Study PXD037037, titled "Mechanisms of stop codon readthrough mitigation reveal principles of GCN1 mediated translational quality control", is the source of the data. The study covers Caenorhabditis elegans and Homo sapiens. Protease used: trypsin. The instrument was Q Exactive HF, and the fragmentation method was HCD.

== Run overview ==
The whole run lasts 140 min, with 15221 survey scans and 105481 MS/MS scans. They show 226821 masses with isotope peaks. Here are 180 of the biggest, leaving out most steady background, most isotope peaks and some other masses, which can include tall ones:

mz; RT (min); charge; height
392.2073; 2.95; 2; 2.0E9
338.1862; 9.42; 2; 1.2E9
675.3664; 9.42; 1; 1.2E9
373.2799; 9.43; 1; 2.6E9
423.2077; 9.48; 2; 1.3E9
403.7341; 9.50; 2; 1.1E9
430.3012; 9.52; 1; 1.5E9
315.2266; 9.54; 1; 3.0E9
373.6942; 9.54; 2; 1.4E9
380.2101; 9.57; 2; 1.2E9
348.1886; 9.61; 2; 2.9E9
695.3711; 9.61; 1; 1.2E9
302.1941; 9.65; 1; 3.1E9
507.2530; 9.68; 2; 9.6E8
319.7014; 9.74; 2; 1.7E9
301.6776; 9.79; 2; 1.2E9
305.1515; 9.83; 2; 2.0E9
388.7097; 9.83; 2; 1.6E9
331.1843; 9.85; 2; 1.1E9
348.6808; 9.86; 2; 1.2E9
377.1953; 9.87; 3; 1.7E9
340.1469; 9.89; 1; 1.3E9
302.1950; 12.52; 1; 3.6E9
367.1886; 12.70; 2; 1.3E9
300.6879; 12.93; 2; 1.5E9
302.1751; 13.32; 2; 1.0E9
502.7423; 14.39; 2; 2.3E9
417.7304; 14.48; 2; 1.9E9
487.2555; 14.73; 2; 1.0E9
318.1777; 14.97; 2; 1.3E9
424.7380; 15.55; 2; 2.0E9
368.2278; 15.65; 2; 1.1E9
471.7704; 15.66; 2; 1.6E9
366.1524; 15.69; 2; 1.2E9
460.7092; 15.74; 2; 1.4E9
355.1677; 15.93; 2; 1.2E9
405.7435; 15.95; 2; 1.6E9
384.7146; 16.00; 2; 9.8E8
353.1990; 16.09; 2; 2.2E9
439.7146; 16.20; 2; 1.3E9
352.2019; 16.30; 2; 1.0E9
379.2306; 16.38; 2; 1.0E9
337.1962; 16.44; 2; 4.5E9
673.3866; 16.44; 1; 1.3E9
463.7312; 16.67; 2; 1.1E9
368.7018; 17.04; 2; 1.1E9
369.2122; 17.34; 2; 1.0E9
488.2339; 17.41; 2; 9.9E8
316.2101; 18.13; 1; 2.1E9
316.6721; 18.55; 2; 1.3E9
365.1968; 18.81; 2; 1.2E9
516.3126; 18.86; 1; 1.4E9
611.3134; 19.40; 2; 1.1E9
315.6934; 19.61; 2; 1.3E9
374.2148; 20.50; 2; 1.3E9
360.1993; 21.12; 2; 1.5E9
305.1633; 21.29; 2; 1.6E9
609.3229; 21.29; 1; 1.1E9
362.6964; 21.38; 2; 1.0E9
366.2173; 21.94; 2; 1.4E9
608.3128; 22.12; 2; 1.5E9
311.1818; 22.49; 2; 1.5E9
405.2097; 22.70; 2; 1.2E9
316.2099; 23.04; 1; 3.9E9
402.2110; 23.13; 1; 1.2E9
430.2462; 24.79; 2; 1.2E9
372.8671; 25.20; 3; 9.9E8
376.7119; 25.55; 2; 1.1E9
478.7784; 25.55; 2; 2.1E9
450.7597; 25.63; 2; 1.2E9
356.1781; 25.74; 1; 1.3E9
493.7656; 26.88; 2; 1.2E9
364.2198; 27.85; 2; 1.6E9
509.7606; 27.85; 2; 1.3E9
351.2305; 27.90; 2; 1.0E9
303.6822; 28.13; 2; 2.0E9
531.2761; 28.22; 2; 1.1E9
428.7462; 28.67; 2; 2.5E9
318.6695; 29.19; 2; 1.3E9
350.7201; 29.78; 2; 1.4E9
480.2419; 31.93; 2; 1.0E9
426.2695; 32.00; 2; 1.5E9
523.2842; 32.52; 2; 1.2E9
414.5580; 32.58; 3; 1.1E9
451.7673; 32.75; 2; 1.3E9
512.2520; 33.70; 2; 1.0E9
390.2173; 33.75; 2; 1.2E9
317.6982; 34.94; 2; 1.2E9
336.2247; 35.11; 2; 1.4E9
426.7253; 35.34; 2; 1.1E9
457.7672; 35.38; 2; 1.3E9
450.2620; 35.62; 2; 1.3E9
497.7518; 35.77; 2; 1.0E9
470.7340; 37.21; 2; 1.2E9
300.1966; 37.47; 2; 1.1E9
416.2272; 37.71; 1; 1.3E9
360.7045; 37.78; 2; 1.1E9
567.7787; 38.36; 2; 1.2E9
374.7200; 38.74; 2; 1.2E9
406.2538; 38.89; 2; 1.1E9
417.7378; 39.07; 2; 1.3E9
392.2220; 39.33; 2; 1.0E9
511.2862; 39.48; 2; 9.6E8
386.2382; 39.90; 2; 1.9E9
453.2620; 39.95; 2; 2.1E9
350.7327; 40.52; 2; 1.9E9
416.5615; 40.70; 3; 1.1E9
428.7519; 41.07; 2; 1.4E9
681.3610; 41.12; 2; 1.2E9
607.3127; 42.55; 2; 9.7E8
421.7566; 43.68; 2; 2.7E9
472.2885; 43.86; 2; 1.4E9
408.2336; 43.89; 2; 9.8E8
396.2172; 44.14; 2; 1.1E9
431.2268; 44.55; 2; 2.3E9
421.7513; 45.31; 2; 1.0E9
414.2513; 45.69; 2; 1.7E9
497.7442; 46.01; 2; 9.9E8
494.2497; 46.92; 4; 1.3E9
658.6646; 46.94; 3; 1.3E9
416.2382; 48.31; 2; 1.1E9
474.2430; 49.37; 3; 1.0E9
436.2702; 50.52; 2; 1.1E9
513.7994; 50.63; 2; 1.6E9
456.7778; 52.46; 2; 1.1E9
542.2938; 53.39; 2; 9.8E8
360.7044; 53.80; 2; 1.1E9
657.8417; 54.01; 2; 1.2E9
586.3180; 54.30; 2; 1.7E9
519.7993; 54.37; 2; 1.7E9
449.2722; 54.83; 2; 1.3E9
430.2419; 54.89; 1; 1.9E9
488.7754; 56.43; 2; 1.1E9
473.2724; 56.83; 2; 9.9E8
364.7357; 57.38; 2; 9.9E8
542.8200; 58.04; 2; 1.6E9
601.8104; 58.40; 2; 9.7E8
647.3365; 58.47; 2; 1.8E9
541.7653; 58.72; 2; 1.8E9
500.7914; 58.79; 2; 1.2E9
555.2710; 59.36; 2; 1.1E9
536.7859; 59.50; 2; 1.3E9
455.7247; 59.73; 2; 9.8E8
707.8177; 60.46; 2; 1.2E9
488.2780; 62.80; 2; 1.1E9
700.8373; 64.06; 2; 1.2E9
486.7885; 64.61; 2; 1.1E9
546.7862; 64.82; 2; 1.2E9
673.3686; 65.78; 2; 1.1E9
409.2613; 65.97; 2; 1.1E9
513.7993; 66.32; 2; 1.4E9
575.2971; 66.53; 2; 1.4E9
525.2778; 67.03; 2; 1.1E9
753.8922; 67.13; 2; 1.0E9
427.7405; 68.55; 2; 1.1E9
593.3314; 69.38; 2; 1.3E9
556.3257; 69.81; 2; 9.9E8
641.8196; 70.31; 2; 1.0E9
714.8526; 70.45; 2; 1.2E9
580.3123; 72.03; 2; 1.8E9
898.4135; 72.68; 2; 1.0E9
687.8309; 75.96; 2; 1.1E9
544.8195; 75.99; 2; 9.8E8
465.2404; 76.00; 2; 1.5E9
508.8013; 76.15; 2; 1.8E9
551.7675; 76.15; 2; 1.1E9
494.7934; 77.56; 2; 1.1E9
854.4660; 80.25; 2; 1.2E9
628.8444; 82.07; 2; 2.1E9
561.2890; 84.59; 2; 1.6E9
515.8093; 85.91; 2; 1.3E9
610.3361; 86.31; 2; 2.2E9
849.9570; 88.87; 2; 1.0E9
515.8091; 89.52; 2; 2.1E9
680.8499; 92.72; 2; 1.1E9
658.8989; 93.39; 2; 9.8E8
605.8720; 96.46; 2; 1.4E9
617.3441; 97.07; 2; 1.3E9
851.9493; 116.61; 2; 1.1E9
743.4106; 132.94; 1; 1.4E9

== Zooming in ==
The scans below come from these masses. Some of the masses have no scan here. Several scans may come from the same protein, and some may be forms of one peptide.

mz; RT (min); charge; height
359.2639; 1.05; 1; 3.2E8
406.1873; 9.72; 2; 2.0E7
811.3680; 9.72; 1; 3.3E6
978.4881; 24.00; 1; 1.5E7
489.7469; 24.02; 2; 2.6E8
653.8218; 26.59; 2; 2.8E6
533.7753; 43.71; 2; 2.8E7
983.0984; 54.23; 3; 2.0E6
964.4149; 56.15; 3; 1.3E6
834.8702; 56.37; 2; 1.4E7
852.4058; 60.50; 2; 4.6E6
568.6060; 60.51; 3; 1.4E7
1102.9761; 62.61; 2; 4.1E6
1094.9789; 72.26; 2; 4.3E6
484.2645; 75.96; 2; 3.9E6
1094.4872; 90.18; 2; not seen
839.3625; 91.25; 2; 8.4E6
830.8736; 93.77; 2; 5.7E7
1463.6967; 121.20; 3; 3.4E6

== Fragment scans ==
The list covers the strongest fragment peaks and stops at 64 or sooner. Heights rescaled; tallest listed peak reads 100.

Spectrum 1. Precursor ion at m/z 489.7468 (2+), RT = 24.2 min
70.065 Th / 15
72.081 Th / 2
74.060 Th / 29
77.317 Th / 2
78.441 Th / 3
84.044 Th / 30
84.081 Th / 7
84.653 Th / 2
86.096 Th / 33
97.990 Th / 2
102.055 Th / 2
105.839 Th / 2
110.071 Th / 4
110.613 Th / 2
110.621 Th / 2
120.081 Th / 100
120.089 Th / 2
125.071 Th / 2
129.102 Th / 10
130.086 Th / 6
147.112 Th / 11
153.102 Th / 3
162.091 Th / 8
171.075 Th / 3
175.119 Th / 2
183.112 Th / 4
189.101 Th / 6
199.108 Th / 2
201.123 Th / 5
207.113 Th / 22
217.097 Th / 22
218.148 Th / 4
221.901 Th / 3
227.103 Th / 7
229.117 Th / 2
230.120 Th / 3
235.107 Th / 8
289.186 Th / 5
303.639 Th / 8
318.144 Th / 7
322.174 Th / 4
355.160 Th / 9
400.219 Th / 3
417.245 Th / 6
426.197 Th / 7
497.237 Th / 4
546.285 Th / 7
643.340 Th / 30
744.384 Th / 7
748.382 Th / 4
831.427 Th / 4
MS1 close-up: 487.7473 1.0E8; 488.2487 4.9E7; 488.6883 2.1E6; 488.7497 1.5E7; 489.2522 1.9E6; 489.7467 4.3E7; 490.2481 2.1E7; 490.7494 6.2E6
Interpretation: FSTPEQAAK
ID confidence: firm, 99%
Assigned peaks: 120.081 = F immonium, 643.340 = y6, 84.044 = E-H2O immonium, 74.060 = T immonium, 217.097 = b2-H2O, 207.113 = a2, 70.065 = P immonium, 147.112 = y1, 129.102 = y1-H2O, 355.160 = internal PEQ, 235.107 = b2, 84.081 = K-NH3 immonium, 426.197 = internal PEQA, 318.144 = b3-H2O, 744.384 = y7, 546.285 = y5, 227.103 = internal PE, 417.245 = y4, 130.086 = y1-NH3, 201.123 = y2-NH3, 289.186 = y3, 322.174 = y6(2+), 218.148 = y2, 497.237 = internal PEQAA, 400.219 = y4-NH3, 102.055 = E immonium, 199.108 = internal TP

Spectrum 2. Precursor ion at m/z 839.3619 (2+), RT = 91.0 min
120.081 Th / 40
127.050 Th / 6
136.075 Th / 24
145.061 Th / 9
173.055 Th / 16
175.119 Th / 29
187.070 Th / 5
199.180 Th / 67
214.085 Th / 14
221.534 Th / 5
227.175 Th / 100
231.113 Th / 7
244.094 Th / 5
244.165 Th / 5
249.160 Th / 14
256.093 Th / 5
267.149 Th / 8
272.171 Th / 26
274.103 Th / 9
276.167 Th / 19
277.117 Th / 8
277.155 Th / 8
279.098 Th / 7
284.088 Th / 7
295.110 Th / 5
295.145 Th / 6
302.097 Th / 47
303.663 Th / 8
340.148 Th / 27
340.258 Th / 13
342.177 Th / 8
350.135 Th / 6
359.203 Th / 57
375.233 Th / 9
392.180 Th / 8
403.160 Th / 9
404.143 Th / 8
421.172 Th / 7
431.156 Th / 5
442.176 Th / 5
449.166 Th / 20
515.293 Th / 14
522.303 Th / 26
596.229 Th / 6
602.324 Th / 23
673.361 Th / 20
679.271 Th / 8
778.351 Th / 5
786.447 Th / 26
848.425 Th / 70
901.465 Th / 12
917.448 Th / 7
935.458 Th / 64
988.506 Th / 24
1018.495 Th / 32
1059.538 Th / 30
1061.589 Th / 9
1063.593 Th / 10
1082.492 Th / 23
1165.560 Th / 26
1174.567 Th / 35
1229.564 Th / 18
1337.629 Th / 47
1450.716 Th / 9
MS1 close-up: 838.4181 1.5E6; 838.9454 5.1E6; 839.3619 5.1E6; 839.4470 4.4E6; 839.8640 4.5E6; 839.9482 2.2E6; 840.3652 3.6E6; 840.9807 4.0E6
Interpretation: N[+0.9840]GEFFM[+15.9949]SPNDFVTR
ID confidence: firm, 98%
Assigned peaks: 848.425 = y7, 935.458 = y8, 302.097 = b3, 120.081 = F immonium, 1018.495 = y9-CH4SO, 175.119 = y1, 522.303 = y4, 1165.560 = y10-CH4SO, 1082.492 = y9, 449.166 = b4, 276.167 = y2, 1229.564 = y10, 173.055 = b2, 274.103 = a3, 375.233 = y3, 145.061 = a2, 679.271 = b6-CH4SO, 421.172 = a4, 284.088 = b3-H2O, 917.448 = y8-H2O, 596.229 = b5, 431.156 = b4-H2O, 442.176 = internal FFM[+15.9949]

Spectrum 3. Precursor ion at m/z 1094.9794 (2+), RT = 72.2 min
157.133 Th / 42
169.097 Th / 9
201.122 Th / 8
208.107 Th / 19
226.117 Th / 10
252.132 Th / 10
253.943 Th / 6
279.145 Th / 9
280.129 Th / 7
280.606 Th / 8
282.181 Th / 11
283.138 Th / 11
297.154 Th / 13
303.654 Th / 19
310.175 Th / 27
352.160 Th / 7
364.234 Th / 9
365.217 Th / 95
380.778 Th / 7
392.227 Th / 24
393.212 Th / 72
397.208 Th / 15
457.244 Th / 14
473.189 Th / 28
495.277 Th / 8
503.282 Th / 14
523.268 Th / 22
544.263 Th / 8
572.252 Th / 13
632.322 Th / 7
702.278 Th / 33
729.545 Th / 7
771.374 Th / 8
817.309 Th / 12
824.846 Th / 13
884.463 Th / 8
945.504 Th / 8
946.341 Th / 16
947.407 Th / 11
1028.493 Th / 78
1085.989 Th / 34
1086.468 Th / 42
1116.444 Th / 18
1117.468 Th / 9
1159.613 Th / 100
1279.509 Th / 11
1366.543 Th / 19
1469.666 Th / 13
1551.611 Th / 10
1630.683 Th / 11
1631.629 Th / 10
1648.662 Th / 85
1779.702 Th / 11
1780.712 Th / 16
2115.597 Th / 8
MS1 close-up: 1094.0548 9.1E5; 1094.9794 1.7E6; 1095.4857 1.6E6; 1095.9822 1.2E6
Interpretation: unassigned

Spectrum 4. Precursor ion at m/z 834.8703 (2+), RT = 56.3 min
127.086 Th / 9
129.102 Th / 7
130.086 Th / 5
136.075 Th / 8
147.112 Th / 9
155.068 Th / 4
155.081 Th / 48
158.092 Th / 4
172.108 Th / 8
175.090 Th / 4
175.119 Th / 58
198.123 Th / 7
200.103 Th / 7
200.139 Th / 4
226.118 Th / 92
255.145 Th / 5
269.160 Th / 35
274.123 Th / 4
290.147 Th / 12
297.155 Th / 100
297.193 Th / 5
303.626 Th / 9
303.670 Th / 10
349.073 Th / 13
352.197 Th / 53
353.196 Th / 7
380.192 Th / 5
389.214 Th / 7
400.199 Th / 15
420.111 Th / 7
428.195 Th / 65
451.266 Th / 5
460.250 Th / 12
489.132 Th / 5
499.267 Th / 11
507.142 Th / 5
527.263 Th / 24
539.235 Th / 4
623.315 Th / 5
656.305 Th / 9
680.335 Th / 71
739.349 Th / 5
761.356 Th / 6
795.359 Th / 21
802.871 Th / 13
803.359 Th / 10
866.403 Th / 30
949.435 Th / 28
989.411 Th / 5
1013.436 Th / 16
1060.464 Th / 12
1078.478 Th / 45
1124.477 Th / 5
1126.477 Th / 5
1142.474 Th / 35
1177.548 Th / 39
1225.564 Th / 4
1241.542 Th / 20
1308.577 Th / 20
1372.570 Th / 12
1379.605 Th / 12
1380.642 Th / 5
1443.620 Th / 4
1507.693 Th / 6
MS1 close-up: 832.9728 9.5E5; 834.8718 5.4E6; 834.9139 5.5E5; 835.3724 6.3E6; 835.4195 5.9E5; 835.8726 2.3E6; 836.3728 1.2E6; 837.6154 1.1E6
Interpretation: PGAAMVEM[+15.9949]ADGYAVDR
ID confidence: firm, 99%
Assigned peaks: 297.155 = b4, 226.118 = b3, 680.335 = y6, 428.195 = b5, 175.119 = y1, 155.081 = b2, 1078.478 = y10-CH4SO, 1177.548 = y11-CH4SO, 269.160 = a4, 1142.474 = y10, 866.403 = y8, 949.435 = y9-CH4SO, 527.263 = b6, 795.359 = y7, 1241.542 = y11, 1013.436 = y9, 400.199 = a5, 802.871 = p-CH4SO(2+), 290.147 = y2, 1379.605 = b14, 460.250 = y4, 499.267 = a6, 127.086 = a2, 656.305 = b7, 136.075 = Y immonium, 389.214 = y3, 200.103 = internal GAA, 198.123 = a3, 989.411 = b10, 623.315 = y5, 274.123 = internal AAM, 158.092 = y1-NH3, 1443.620 = y13

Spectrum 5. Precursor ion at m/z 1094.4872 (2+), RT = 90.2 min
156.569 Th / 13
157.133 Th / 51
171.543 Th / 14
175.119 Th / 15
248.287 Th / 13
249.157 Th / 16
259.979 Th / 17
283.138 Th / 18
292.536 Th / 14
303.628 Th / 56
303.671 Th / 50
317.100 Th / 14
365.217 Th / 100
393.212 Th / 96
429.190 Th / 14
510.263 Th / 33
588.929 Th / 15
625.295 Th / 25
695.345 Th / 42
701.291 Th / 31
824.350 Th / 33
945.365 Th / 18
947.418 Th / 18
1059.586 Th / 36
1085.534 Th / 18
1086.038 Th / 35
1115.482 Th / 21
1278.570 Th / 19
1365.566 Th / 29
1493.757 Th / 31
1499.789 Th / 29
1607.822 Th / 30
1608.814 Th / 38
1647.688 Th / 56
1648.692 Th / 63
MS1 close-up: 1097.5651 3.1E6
Interpretation: QPAIMPGQSYGLEDGSC[+57.0215]SYK
ID confidence: good, 90%
Assigned peaks: 393.212 = b4-NH3, 1648.692 = y15+i, 1647.688 = y15, 695.345 = b7, 824.350 = y15(2+), 701.291 = y6, 1365.566 = y12, 1115.482 = y10, 945.365 = y8, 283.138 = internal PGQ

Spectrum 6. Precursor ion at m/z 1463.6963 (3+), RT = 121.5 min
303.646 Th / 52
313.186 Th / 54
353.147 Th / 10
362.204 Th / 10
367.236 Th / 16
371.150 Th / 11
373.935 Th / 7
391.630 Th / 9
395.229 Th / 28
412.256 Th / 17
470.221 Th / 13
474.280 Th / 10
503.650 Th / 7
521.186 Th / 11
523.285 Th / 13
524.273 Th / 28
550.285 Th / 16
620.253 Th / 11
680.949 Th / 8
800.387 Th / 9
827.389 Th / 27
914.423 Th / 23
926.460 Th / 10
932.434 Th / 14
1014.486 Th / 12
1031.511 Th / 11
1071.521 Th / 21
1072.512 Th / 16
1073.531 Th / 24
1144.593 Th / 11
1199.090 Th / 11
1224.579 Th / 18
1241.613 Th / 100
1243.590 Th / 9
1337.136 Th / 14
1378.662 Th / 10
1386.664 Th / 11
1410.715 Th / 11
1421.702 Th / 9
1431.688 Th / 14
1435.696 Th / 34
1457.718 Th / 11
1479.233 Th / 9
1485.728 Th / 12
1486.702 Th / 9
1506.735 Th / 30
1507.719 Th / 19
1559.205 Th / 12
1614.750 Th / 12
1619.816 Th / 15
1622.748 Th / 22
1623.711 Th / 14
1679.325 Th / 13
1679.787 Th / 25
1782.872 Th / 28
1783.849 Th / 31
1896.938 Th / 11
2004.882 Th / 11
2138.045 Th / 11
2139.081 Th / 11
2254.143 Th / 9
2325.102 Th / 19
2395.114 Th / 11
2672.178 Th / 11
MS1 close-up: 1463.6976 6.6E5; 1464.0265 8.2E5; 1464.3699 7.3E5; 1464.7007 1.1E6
Interpretation: QALVEFEDVLGAC[+57.0215]NAVNYAADN[+0.9840]QIYIAGHPAFVNYSTSQK
ID confidence: tentative, 50%
Lower-ranked matches: QALVEFEDVLGAC[+57.0215]NAVNYAADNQ[+0.9840]IYIAGHPAFVNYSTSQK (speculative, 15%); QALVEFEDVLGAC[+57.0215]NAVN[+0.9840]YAADNQIYIAGHPAFVNYSTSQK (speculative, 15%); other (speculative, 20%)
The doubt is over which residue is modified.
Assigned peaks (first sequence): 1241.613 = y11, 313.186 = b3, 1435.696 = y13, 1506.735 = y14, 524.273 = b5-NH3, 1782.872 = y16, 395.229 = b4-NH3, 827.389 = y7, 1679.787 = y31(2+), 1073.531 = y9, 914.423 = b8-H2O, 2325.102 = y21, 1224.579 = y11-NH3, 412.256 = b4, 550.285 = y5, 1619.816 = y15, 1337.136 = y24(2+), 932.434 = b8, 523.285 = b5-H2O, 1014.486 = b9-NH3, 1614.750 = b30-NH3(2+), 1559.205 = y28(2+), 1386.664 = y25(2+), 2139.081 = y19, 1144.593 = b10, 1457.718 = p-H2O(3+), 521.186 = internal EFED, 1031.511 = b9, 1378.662 = y12, 362.204 = y3, 926.460 = y8, 1479.233 = y27(2+), 800.387 = b7-NH3

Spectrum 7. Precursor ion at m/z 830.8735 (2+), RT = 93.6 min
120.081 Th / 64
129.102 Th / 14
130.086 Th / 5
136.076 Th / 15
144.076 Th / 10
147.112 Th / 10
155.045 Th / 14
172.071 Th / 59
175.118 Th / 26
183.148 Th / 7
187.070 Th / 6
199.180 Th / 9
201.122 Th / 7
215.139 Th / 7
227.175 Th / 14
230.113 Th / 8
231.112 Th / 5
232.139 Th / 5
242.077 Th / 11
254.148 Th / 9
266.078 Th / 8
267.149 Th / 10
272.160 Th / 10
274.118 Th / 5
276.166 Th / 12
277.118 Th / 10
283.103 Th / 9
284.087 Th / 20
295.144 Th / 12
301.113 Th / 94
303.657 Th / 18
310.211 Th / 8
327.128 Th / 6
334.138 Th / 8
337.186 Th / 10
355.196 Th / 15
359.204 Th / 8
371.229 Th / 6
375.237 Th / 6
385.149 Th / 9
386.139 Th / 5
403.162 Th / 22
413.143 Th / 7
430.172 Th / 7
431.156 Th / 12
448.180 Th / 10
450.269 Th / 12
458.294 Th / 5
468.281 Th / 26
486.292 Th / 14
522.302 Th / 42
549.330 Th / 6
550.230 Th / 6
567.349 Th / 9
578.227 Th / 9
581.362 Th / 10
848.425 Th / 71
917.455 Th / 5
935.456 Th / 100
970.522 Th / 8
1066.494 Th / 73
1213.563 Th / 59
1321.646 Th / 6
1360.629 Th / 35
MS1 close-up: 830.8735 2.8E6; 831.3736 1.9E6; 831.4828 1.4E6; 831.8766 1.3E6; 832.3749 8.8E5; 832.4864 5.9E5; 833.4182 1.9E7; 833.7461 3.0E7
Relative to scan 2, the neutral mass is about 16.98 Da lighter. The peaks in common include scan 2's y1, y2, y3, y4, y7 and y8.
Interpretation: NGEFFMSPNDFVTR
ID confidence: firm, 99%
Assigned peaks: 935.456 = y8, 301.113 = b3, 1066.494 = y9, 848.425 = y7, 120.081 = F immonium, 1213.563 = y10, 172.071 = b2, 522.302 = y4, 1360.629 = y11, 175.118 = y1, 284.087 = b3-NH3, 155.045 = b2-NH3, 295.144 = internal FF, 276.166 = y2, 431.156 = b4-NH3, 267.149 = internal FF-CO, 448.180 = b4, 277.118 = internal EF, 144.076 = a2, 283.103 = b3-H2O, 578.227 = b5-NH3, 334.138 = internal GEF, 201.122 = internal VT, 430.172 = b4-H2O, 327.128 = internal PND, 187.070 = internal GE, 375.237 = y3

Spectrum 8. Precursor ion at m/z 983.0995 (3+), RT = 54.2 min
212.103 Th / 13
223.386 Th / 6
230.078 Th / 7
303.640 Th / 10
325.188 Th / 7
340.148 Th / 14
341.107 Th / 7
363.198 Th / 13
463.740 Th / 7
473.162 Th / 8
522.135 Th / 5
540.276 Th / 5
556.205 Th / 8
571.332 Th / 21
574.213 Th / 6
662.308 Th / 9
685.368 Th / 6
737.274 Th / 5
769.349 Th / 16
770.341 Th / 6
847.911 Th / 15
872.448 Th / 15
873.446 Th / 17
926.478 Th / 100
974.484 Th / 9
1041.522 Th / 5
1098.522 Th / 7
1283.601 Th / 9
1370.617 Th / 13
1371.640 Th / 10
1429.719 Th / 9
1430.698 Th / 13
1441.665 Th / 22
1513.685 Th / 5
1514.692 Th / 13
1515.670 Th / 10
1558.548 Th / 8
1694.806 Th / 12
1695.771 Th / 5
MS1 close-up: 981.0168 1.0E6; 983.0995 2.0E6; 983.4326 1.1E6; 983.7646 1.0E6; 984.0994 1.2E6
Interpretation: NDQDTWDYTNPNLSGQGDPGSNPNK[+57.0215]R
ID confidence: speculative, 35%
Lower-ranked matches: other (fair, 65%)
Assigned peaks: 926.478 = y8, 571.332 = y4, 847.911 = y16(2+), 212.103 = internal NP, 1370.617 = y13, 1694.806 = y16, 1283.601 = y12, 473.162 = b4, 556.205 = b5-H2O, 341.107 = b3-NH3, 1098.522 = y10, 463.740 = y8(2+), 230.078 = b2, 325.188 = internal PNL, 574.213 = b5, 685.368 = y5, 1041.522 = y9

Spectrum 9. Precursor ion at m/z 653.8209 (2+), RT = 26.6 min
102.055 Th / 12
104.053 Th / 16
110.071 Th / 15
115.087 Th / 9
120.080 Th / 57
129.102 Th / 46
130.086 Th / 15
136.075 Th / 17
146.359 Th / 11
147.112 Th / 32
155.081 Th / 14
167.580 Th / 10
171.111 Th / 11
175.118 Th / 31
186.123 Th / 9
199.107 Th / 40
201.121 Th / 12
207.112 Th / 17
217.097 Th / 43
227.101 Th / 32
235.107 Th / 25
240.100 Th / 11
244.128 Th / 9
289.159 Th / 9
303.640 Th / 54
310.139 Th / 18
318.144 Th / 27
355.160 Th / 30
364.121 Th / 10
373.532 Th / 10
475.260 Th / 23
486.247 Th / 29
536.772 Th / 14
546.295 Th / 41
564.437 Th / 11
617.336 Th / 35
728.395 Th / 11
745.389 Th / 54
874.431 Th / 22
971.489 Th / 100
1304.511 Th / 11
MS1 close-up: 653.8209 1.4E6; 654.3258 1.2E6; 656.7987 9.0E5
Against scan 1, this peptide measures about 328.15 Da heavier. Shared peaks include scan 1's b2. Moved by the same mass: scan 1's y1 to 475.260 (y3 here), y2 to 546.295 (y4 here), y3 to 617.336 (y5 here), y4 to 745.389 (y6 here), y5 to 874.431 (y7 here).
Interpretation: FSTPEQAAK[+58.0055]NR
ID confidence: fair, 75%
Lower-ranked matches: other (speculative, 25%)
Assigned peaks: 971.489 = y8, 120.080 = F immonium, 745.389 = y6, 217.097 = b2-H2O, 546.295 = y4, 199.107 = internal TP, 617.336 = y5, 227.101 = internal PE, 175.118 = y1, 355.160 = internal PEQ, 486.247 = y8(2+), 318.144 = b3-H2O, 235.107 = b2, 475.260 = y3, 874.431 = y7, 207.112 = a2, 536.772 = y9(2+), 102.055 = E immonium, 171.111 = internal TP-CO, 289.159 = y2

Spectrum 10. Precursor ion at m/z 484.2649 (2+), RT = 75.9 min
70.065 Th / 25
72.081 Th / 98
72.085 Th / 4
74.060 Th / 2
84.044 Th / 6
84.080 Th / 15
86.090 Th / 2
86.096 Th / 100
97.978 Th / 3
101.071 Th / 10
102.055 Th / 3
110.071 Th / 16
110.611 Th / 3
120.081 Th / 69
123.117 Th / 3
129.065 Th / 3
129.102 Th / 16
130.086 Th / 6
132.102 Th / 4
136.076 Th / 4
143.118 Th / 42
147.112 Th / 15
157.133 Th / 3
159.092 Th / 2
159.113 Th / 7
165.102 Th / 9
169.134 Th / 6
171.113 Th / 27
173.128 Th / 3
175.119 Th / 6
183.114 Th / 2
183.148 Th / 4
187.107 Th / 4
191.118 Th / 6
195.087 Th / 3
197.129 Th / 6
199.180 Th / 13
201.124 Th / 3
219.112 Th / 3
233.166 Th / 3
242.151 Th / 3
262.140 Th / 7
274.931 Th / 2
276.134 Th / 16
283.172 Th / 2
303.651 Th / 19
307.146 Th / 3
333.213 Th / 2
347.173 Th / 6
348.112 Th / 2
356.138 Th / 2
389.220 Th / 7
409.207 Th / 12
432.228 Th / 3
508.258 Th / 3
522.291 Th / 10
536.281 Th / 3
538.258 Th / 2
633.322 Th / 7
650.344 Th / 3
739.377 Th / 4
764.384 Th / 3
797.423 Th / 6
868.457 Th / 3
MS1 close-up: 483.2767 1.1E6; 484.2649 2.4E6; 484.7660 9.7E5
Interpretation: VAFQLFDK
ID confidence: firm, 99%
Assigned peaks: 86.096 = L/I immonium, 72.081 = V immonium, 120.081 = F immonium, 143.118 = a2, 171.113 = b2, 129.102 = y1-H2O, 276.134 = internal FQ, 84.080 = K-NH3 immonium, 147.112 = y1, 409.207 = y3, 522.291 = y4, 101.071 = Q immonium, 633.322 = y5-NH3, 262.140 = y2, 389.220 = internal FQL, 797.423 = y6, 130.086 = y1-NH3, 191.118 = internal AF-CO, 347.173 = internal AFQ, 84.044 = Q-NH3 immonium, 219.112 = internal AF, 868.457 = y7, 242.151 = internal QL, 650.344 = y5

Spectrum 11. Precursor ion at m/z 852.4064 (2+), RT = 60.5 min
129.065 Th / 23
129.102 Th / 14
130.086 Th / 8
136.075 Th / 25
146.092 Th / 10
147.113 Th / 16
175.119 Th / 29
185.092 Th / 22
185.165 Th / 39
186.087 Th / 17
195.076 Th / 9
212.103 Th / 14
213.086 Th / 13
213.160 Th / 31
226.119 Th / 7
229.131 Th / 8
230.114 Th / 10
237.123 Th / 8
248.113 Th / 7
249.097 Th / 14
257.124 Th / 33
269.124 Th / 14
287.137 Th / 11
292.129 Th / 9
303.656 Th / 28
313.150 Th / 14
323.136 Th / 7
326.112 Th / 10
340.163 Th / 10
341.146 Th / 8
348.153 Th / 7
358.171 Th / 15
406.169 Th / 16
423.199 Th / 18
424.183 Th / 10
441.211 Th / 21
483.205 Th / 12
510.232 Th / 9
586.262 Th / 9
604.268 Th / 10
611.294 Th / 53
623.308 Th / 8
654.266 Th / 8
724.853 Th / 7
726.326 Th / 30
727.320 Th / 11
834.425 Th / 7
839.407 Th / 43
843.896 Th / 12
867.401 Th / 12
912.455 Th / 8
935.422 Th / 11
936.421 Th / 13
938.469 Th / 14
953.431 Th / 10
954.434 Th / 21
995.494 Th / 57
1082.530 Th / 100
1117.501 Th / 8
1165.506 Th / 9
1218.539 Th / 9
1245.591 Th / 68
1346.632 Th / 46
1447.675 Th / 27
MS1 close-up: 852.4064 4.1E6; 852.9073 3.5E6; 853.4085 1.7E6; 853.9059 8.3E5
Interpretation: AGQTTYSGVIDC[+57.0215]FR[+0.9840]K
ID confidence: fair, 80%
Lower-ranked matches: other (speculative, 20%)
Assigned peaks: 1082.530 = y9, 1245.591 = y10, 995.494 = y8, 611.294 = y4, 1346.632 = y11, 839.407 = y6, 185.165 = internal VI-CO, 257.124 = b3, 213.160 = internal VI, 726.326 = y5, 1447.675 = y12, 136.075 = Y immonium, 129.065 = b2, 441.211 = b5-H2O, 186.087 = internal GQ, 147.113 = y1, 358.171 = b4, 212.103 = internal QT-H2O, 129.102 = y1-H2O, 938.469 = y7, 843.896 = p-NH3(2+), 340.163 = b4-H2O, 230.114 = internal QT, 604.268 = b6-H2O, 341.146 = b4-NH3, 130.086 = y1-NH3, 623.308 = y10(2+), 229.131 = a3

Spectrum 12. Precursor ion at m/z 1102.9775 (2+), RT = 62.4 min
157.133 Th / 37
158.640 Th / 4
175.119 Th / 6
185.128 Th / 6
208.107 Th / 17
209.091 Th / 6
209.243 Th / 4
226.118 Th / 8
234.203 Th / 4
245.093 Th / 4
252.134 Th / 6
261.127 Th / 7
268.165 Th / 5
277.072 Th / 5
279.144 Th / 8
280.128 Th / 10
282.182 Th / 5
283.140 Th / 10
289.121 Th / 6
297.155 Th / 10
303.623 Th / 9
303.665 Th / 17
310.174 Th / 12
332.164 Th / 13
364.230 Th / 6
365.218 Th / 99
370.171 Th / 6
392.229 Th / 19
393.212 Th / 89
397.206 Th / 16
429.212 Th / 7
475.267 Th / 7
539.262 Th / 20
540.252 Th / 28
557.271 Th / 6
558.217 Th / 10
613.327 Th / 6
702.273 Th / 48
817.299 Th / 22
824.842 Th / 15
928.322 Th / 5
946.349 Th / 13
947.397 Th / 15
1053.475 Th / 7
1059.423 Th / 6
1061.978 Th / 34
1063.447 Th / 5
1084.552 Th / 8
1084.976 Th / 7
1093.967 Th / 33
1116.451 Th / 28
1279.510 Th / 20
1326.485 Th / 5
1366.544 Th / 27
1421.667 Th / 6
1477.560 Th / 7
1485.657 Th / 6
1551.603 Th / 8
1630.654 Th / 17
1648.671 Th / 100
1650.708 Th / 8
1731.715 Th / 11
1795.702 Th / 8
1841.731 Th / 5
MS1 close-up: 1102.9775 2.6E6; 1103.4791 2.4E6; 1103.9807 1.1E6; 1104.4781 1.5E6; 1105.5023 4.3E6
Interpretation: no reliable match

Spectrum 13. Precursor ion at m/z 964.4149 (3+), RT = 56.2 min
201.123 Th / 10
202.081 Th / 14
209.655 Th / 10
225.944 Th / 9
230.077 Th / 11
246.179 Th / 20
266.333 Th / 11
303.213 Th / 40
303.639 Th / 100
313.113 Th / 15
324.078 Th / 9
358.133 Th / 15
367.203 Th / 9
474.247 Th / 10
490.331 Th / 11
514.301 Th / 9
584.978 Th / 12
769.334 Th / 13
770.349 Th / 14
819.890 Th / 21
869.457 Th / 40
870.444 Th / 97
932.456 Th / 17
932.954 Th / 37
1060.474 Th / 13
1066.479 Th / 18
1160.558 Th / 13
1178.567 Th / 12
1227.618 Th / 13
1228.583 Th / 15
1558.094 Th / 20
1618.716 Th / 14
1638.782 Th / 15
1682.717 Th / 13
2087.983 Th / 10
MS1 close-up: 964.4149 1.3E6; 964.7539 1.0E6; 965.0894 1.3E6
Interpretation: NDQDTWDYTNPNLSGQGDPGSNPN[+0.9840]KR
ID confidence: speculative, 25%
Lower-ranked matches: NDQDTWDYTNPN[+0.9840]LSGQGDPGSNPNKR (speculative, 20%); NDQDTWDYTNPNLSGQGDPGSN[+0.9840]PNKR (speculative, 5%); NDQDTWDYTNPNLSGQ[+0.9840]GDPGSNPNKR (speculative, 5%); other (tentative, 45%)
The doubt is over which residue is modified.
Assigned peaks (first sequence): 870.444 = y8, 303.213 = y2, 819.890 = y16(2+), 1066.479 = y20(2+), 1638.782 = y16, 358.133 = b3, 202.081 = a2, 230.077 = b2

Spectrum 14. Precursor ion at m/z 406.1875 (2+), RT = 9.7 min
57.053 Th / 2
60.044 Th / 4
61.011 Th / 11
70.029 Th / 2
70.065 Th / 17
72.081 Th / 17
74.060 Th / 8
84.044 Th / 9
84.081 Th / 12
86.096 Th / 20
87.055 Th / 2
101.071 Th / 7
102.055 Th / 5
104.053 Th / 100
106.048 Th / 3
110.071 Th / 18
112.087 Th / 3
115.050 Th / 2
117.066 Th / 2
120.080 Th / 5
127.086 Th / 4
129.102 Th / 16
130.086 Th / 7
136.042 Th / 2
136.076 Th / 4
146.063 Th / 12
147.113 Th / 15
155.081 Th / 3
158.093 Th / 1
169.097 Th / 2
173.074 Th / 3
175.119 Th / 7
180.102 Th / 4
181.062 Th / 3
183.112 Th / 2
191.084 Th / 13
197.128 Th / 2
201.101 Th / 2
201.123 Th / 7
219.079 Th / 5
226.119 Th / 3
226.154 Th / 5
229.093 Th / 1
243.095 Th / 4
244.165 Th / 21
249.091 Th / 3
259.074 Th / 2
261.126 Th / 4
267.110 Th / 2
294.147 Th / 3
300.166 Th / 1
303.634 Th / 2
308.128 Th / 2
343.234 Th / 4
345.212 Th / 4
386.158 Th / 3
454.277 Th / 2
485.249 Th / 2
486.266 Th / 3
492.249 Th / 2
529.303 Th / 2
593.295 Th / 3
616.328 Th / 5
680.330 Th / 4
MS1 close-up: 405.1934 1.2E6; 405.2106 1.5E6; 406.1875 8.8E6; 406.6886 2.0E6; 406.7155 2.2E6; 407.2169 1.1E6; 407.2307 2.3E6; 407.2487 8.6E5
Interpretation: MSTM[+15.9949]TPK
ID confidence: firm, 99%
Assigned peaks: 104.053 = M immonium, 244.165 = y2, 70.065 = P immonium, 129.102 = y1-H2O, 147.113 = y1, 191.084 = a2, 84.081 = K-NH3 immonium, 74.060 = T immonium, 130.086 = y1-NH3, 616.328 = y6-CH4SO, 226.154 = y2-H2O, 219.079 = b2, 345.212 = y3, 60.044 = S immonium, 680.330 = y6, 249.091 = internal TM[+15.9949], 593.295 = y5, 492.249 = y4

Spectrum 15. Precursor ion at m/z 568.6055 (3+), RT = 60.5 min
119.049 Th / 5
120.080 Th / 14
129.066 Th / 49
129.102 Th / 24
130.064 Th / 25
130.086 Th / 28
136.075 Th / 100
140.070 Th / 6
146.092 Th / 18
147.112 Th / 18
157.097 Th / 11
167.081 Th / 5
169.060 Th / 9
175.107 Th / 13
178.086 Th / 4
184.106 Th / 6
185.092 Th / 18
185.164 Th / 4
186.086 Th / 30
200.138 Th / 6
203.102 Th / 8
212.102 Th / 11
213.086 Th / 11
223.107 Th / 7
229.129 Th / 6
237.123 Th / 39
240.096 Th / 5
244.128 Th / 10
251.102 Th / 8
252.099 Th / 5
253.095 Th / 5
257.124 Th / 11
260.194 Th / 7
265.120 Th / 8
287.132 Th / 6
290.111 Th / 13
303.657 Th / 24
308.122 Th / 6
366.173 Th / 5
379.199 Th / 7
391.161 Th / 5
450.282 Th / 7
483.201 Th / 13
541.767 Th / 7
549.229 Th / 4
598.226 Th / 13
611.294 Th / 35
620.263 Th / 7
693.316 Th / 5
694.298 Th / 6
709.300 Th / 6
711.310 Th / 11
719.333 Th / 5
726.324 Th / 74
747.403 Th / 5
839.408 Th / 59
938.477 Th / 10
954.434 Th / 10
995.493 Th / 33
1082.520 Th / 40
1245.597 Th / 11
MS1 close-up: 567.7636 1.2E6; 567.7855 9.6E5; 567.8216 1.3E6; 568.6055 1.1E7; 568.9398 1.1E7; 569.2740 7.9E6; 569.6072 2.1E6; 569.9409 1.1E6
Interpretation: AGQTTYSGVIDC[+57.0215]FR[+0.9840]K
ID confidence: good, 85%
Lower-ranked matches: other (speculative, 15%)
Assigned peaks: 136.075 = Y immonium, 726.324 = y5, 839.408 = y6, 129.066 = b2, 1082.520 = y9, 237.123 = internal TY-CO, 611.294 = y4, 995.493 = y8, 186.086 = internal GQ, 130.086 = y1-NH3, 129.102 = y1-H2O, 147.112 = y1, 185.092 = internal TT-H2O, 120.080 = F immonium, 175.107 = internal TT-CO, 290.111 = internal YSG-H2O, 1245.597 = y10, 257.124 = b3, 157.097 = internal GV, 244.128 = internal SGV, 938.477 = y7, 251.102 = internal YS, 203.102 = internal TT, 265.120 = internal TY, 541.767 = y9(2+), 223.107 = internal YS-CO, 287.132 = internal GQT, 709.300 = y5-NH3, 229.129 = a3, 308.122 = internal YSG, 240.096 = b3-NH3

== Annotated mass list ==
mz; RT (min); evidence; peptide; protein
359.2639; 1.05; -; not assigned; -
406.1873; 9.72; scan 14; MSTM[+15.9949]TPK; TMED2 (or a close relative)
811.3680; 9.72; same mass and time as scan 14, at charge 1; MSTM[+15.9949]TPK; TMED2 (or a close relative)
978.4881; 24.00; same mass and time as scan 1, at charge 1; FSTPEQAAK; HNRNPL
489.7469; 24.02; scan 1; FSTPEQAAK; HNRNPL
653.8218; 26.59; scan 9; FSTPEQAAK[+58.0055]NR (uncertain); HNRNPL, if the peptide is right
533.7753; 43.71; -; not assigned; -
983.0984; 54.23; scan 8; NDQDTWDYTNPNLSGQGDPGSNPNK[+57.0215]R (only a guess); HNRNPL, if the peptide is right
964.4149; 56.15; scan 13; NDQDTWDYTNPNLSGQGDPGSNPN[+0.9840]KR (only a guess); HNRNPL, if the peptide is right
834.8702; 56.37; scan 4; PGAAMVEM[+15.9949]ADGYAVDR; HNRNPL
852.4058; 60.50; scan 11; AGQTTYSGVIDC[+57.0215]FR[+0.9840]K (uncertain); SLC25A13 (or a close relative), if the peptide is right
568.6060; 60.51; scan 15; AGQTTYSGVIDC[+57.0215]FR[+0.9840]K; SLC25A13 (or a close relative)
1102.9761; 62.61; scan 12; not assigned; -
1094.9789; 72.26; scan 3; not assigned; -
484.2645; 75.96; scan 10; VAFQLFDK; SLC25A13 (or a close relative)
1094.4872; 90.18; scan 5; QPAIMPGQSYGLEDGSC[+57.0215]SYK; HNRNPL
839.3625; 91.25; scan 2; N[+0.9840]GEFFM[+15.9949]SPNDFVTR; SLC25A13
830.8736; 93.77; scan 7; NGEFFMSPNDFVTR; SLC25A13
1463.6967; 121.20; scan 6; QALVEFEDVLGAC[+57.0215]NAVNYAADN[+0.9840]QIYIAGHPAFVNYSTSQK (only a guess); HNRNPL, if the peptide is right

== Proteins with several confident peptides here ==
- Scans 1, 4 and 5: 3 peptides of Heterogeneous nuclear ribonucleoprotein L (HNRNPL, P14866, Homo sapiens). These scans cover residues 419-434, 456-475 and 485-493 of its 589 residues. Scans 6, 8, 9 and 13 may belong here too.
- Scans 2, 7, 10 and 15: 3 peptides of Electrogenic aspartate/glutamate antiporter SLC25A13, mitochondrial (SLC25A13, Q9UJS0, Homo sapiens). These scans cover residues 30-43, 94-101 and 554-568 of its 675 residues. 2 of the peptides could also come from a close relative. Scan 11 may belong here too.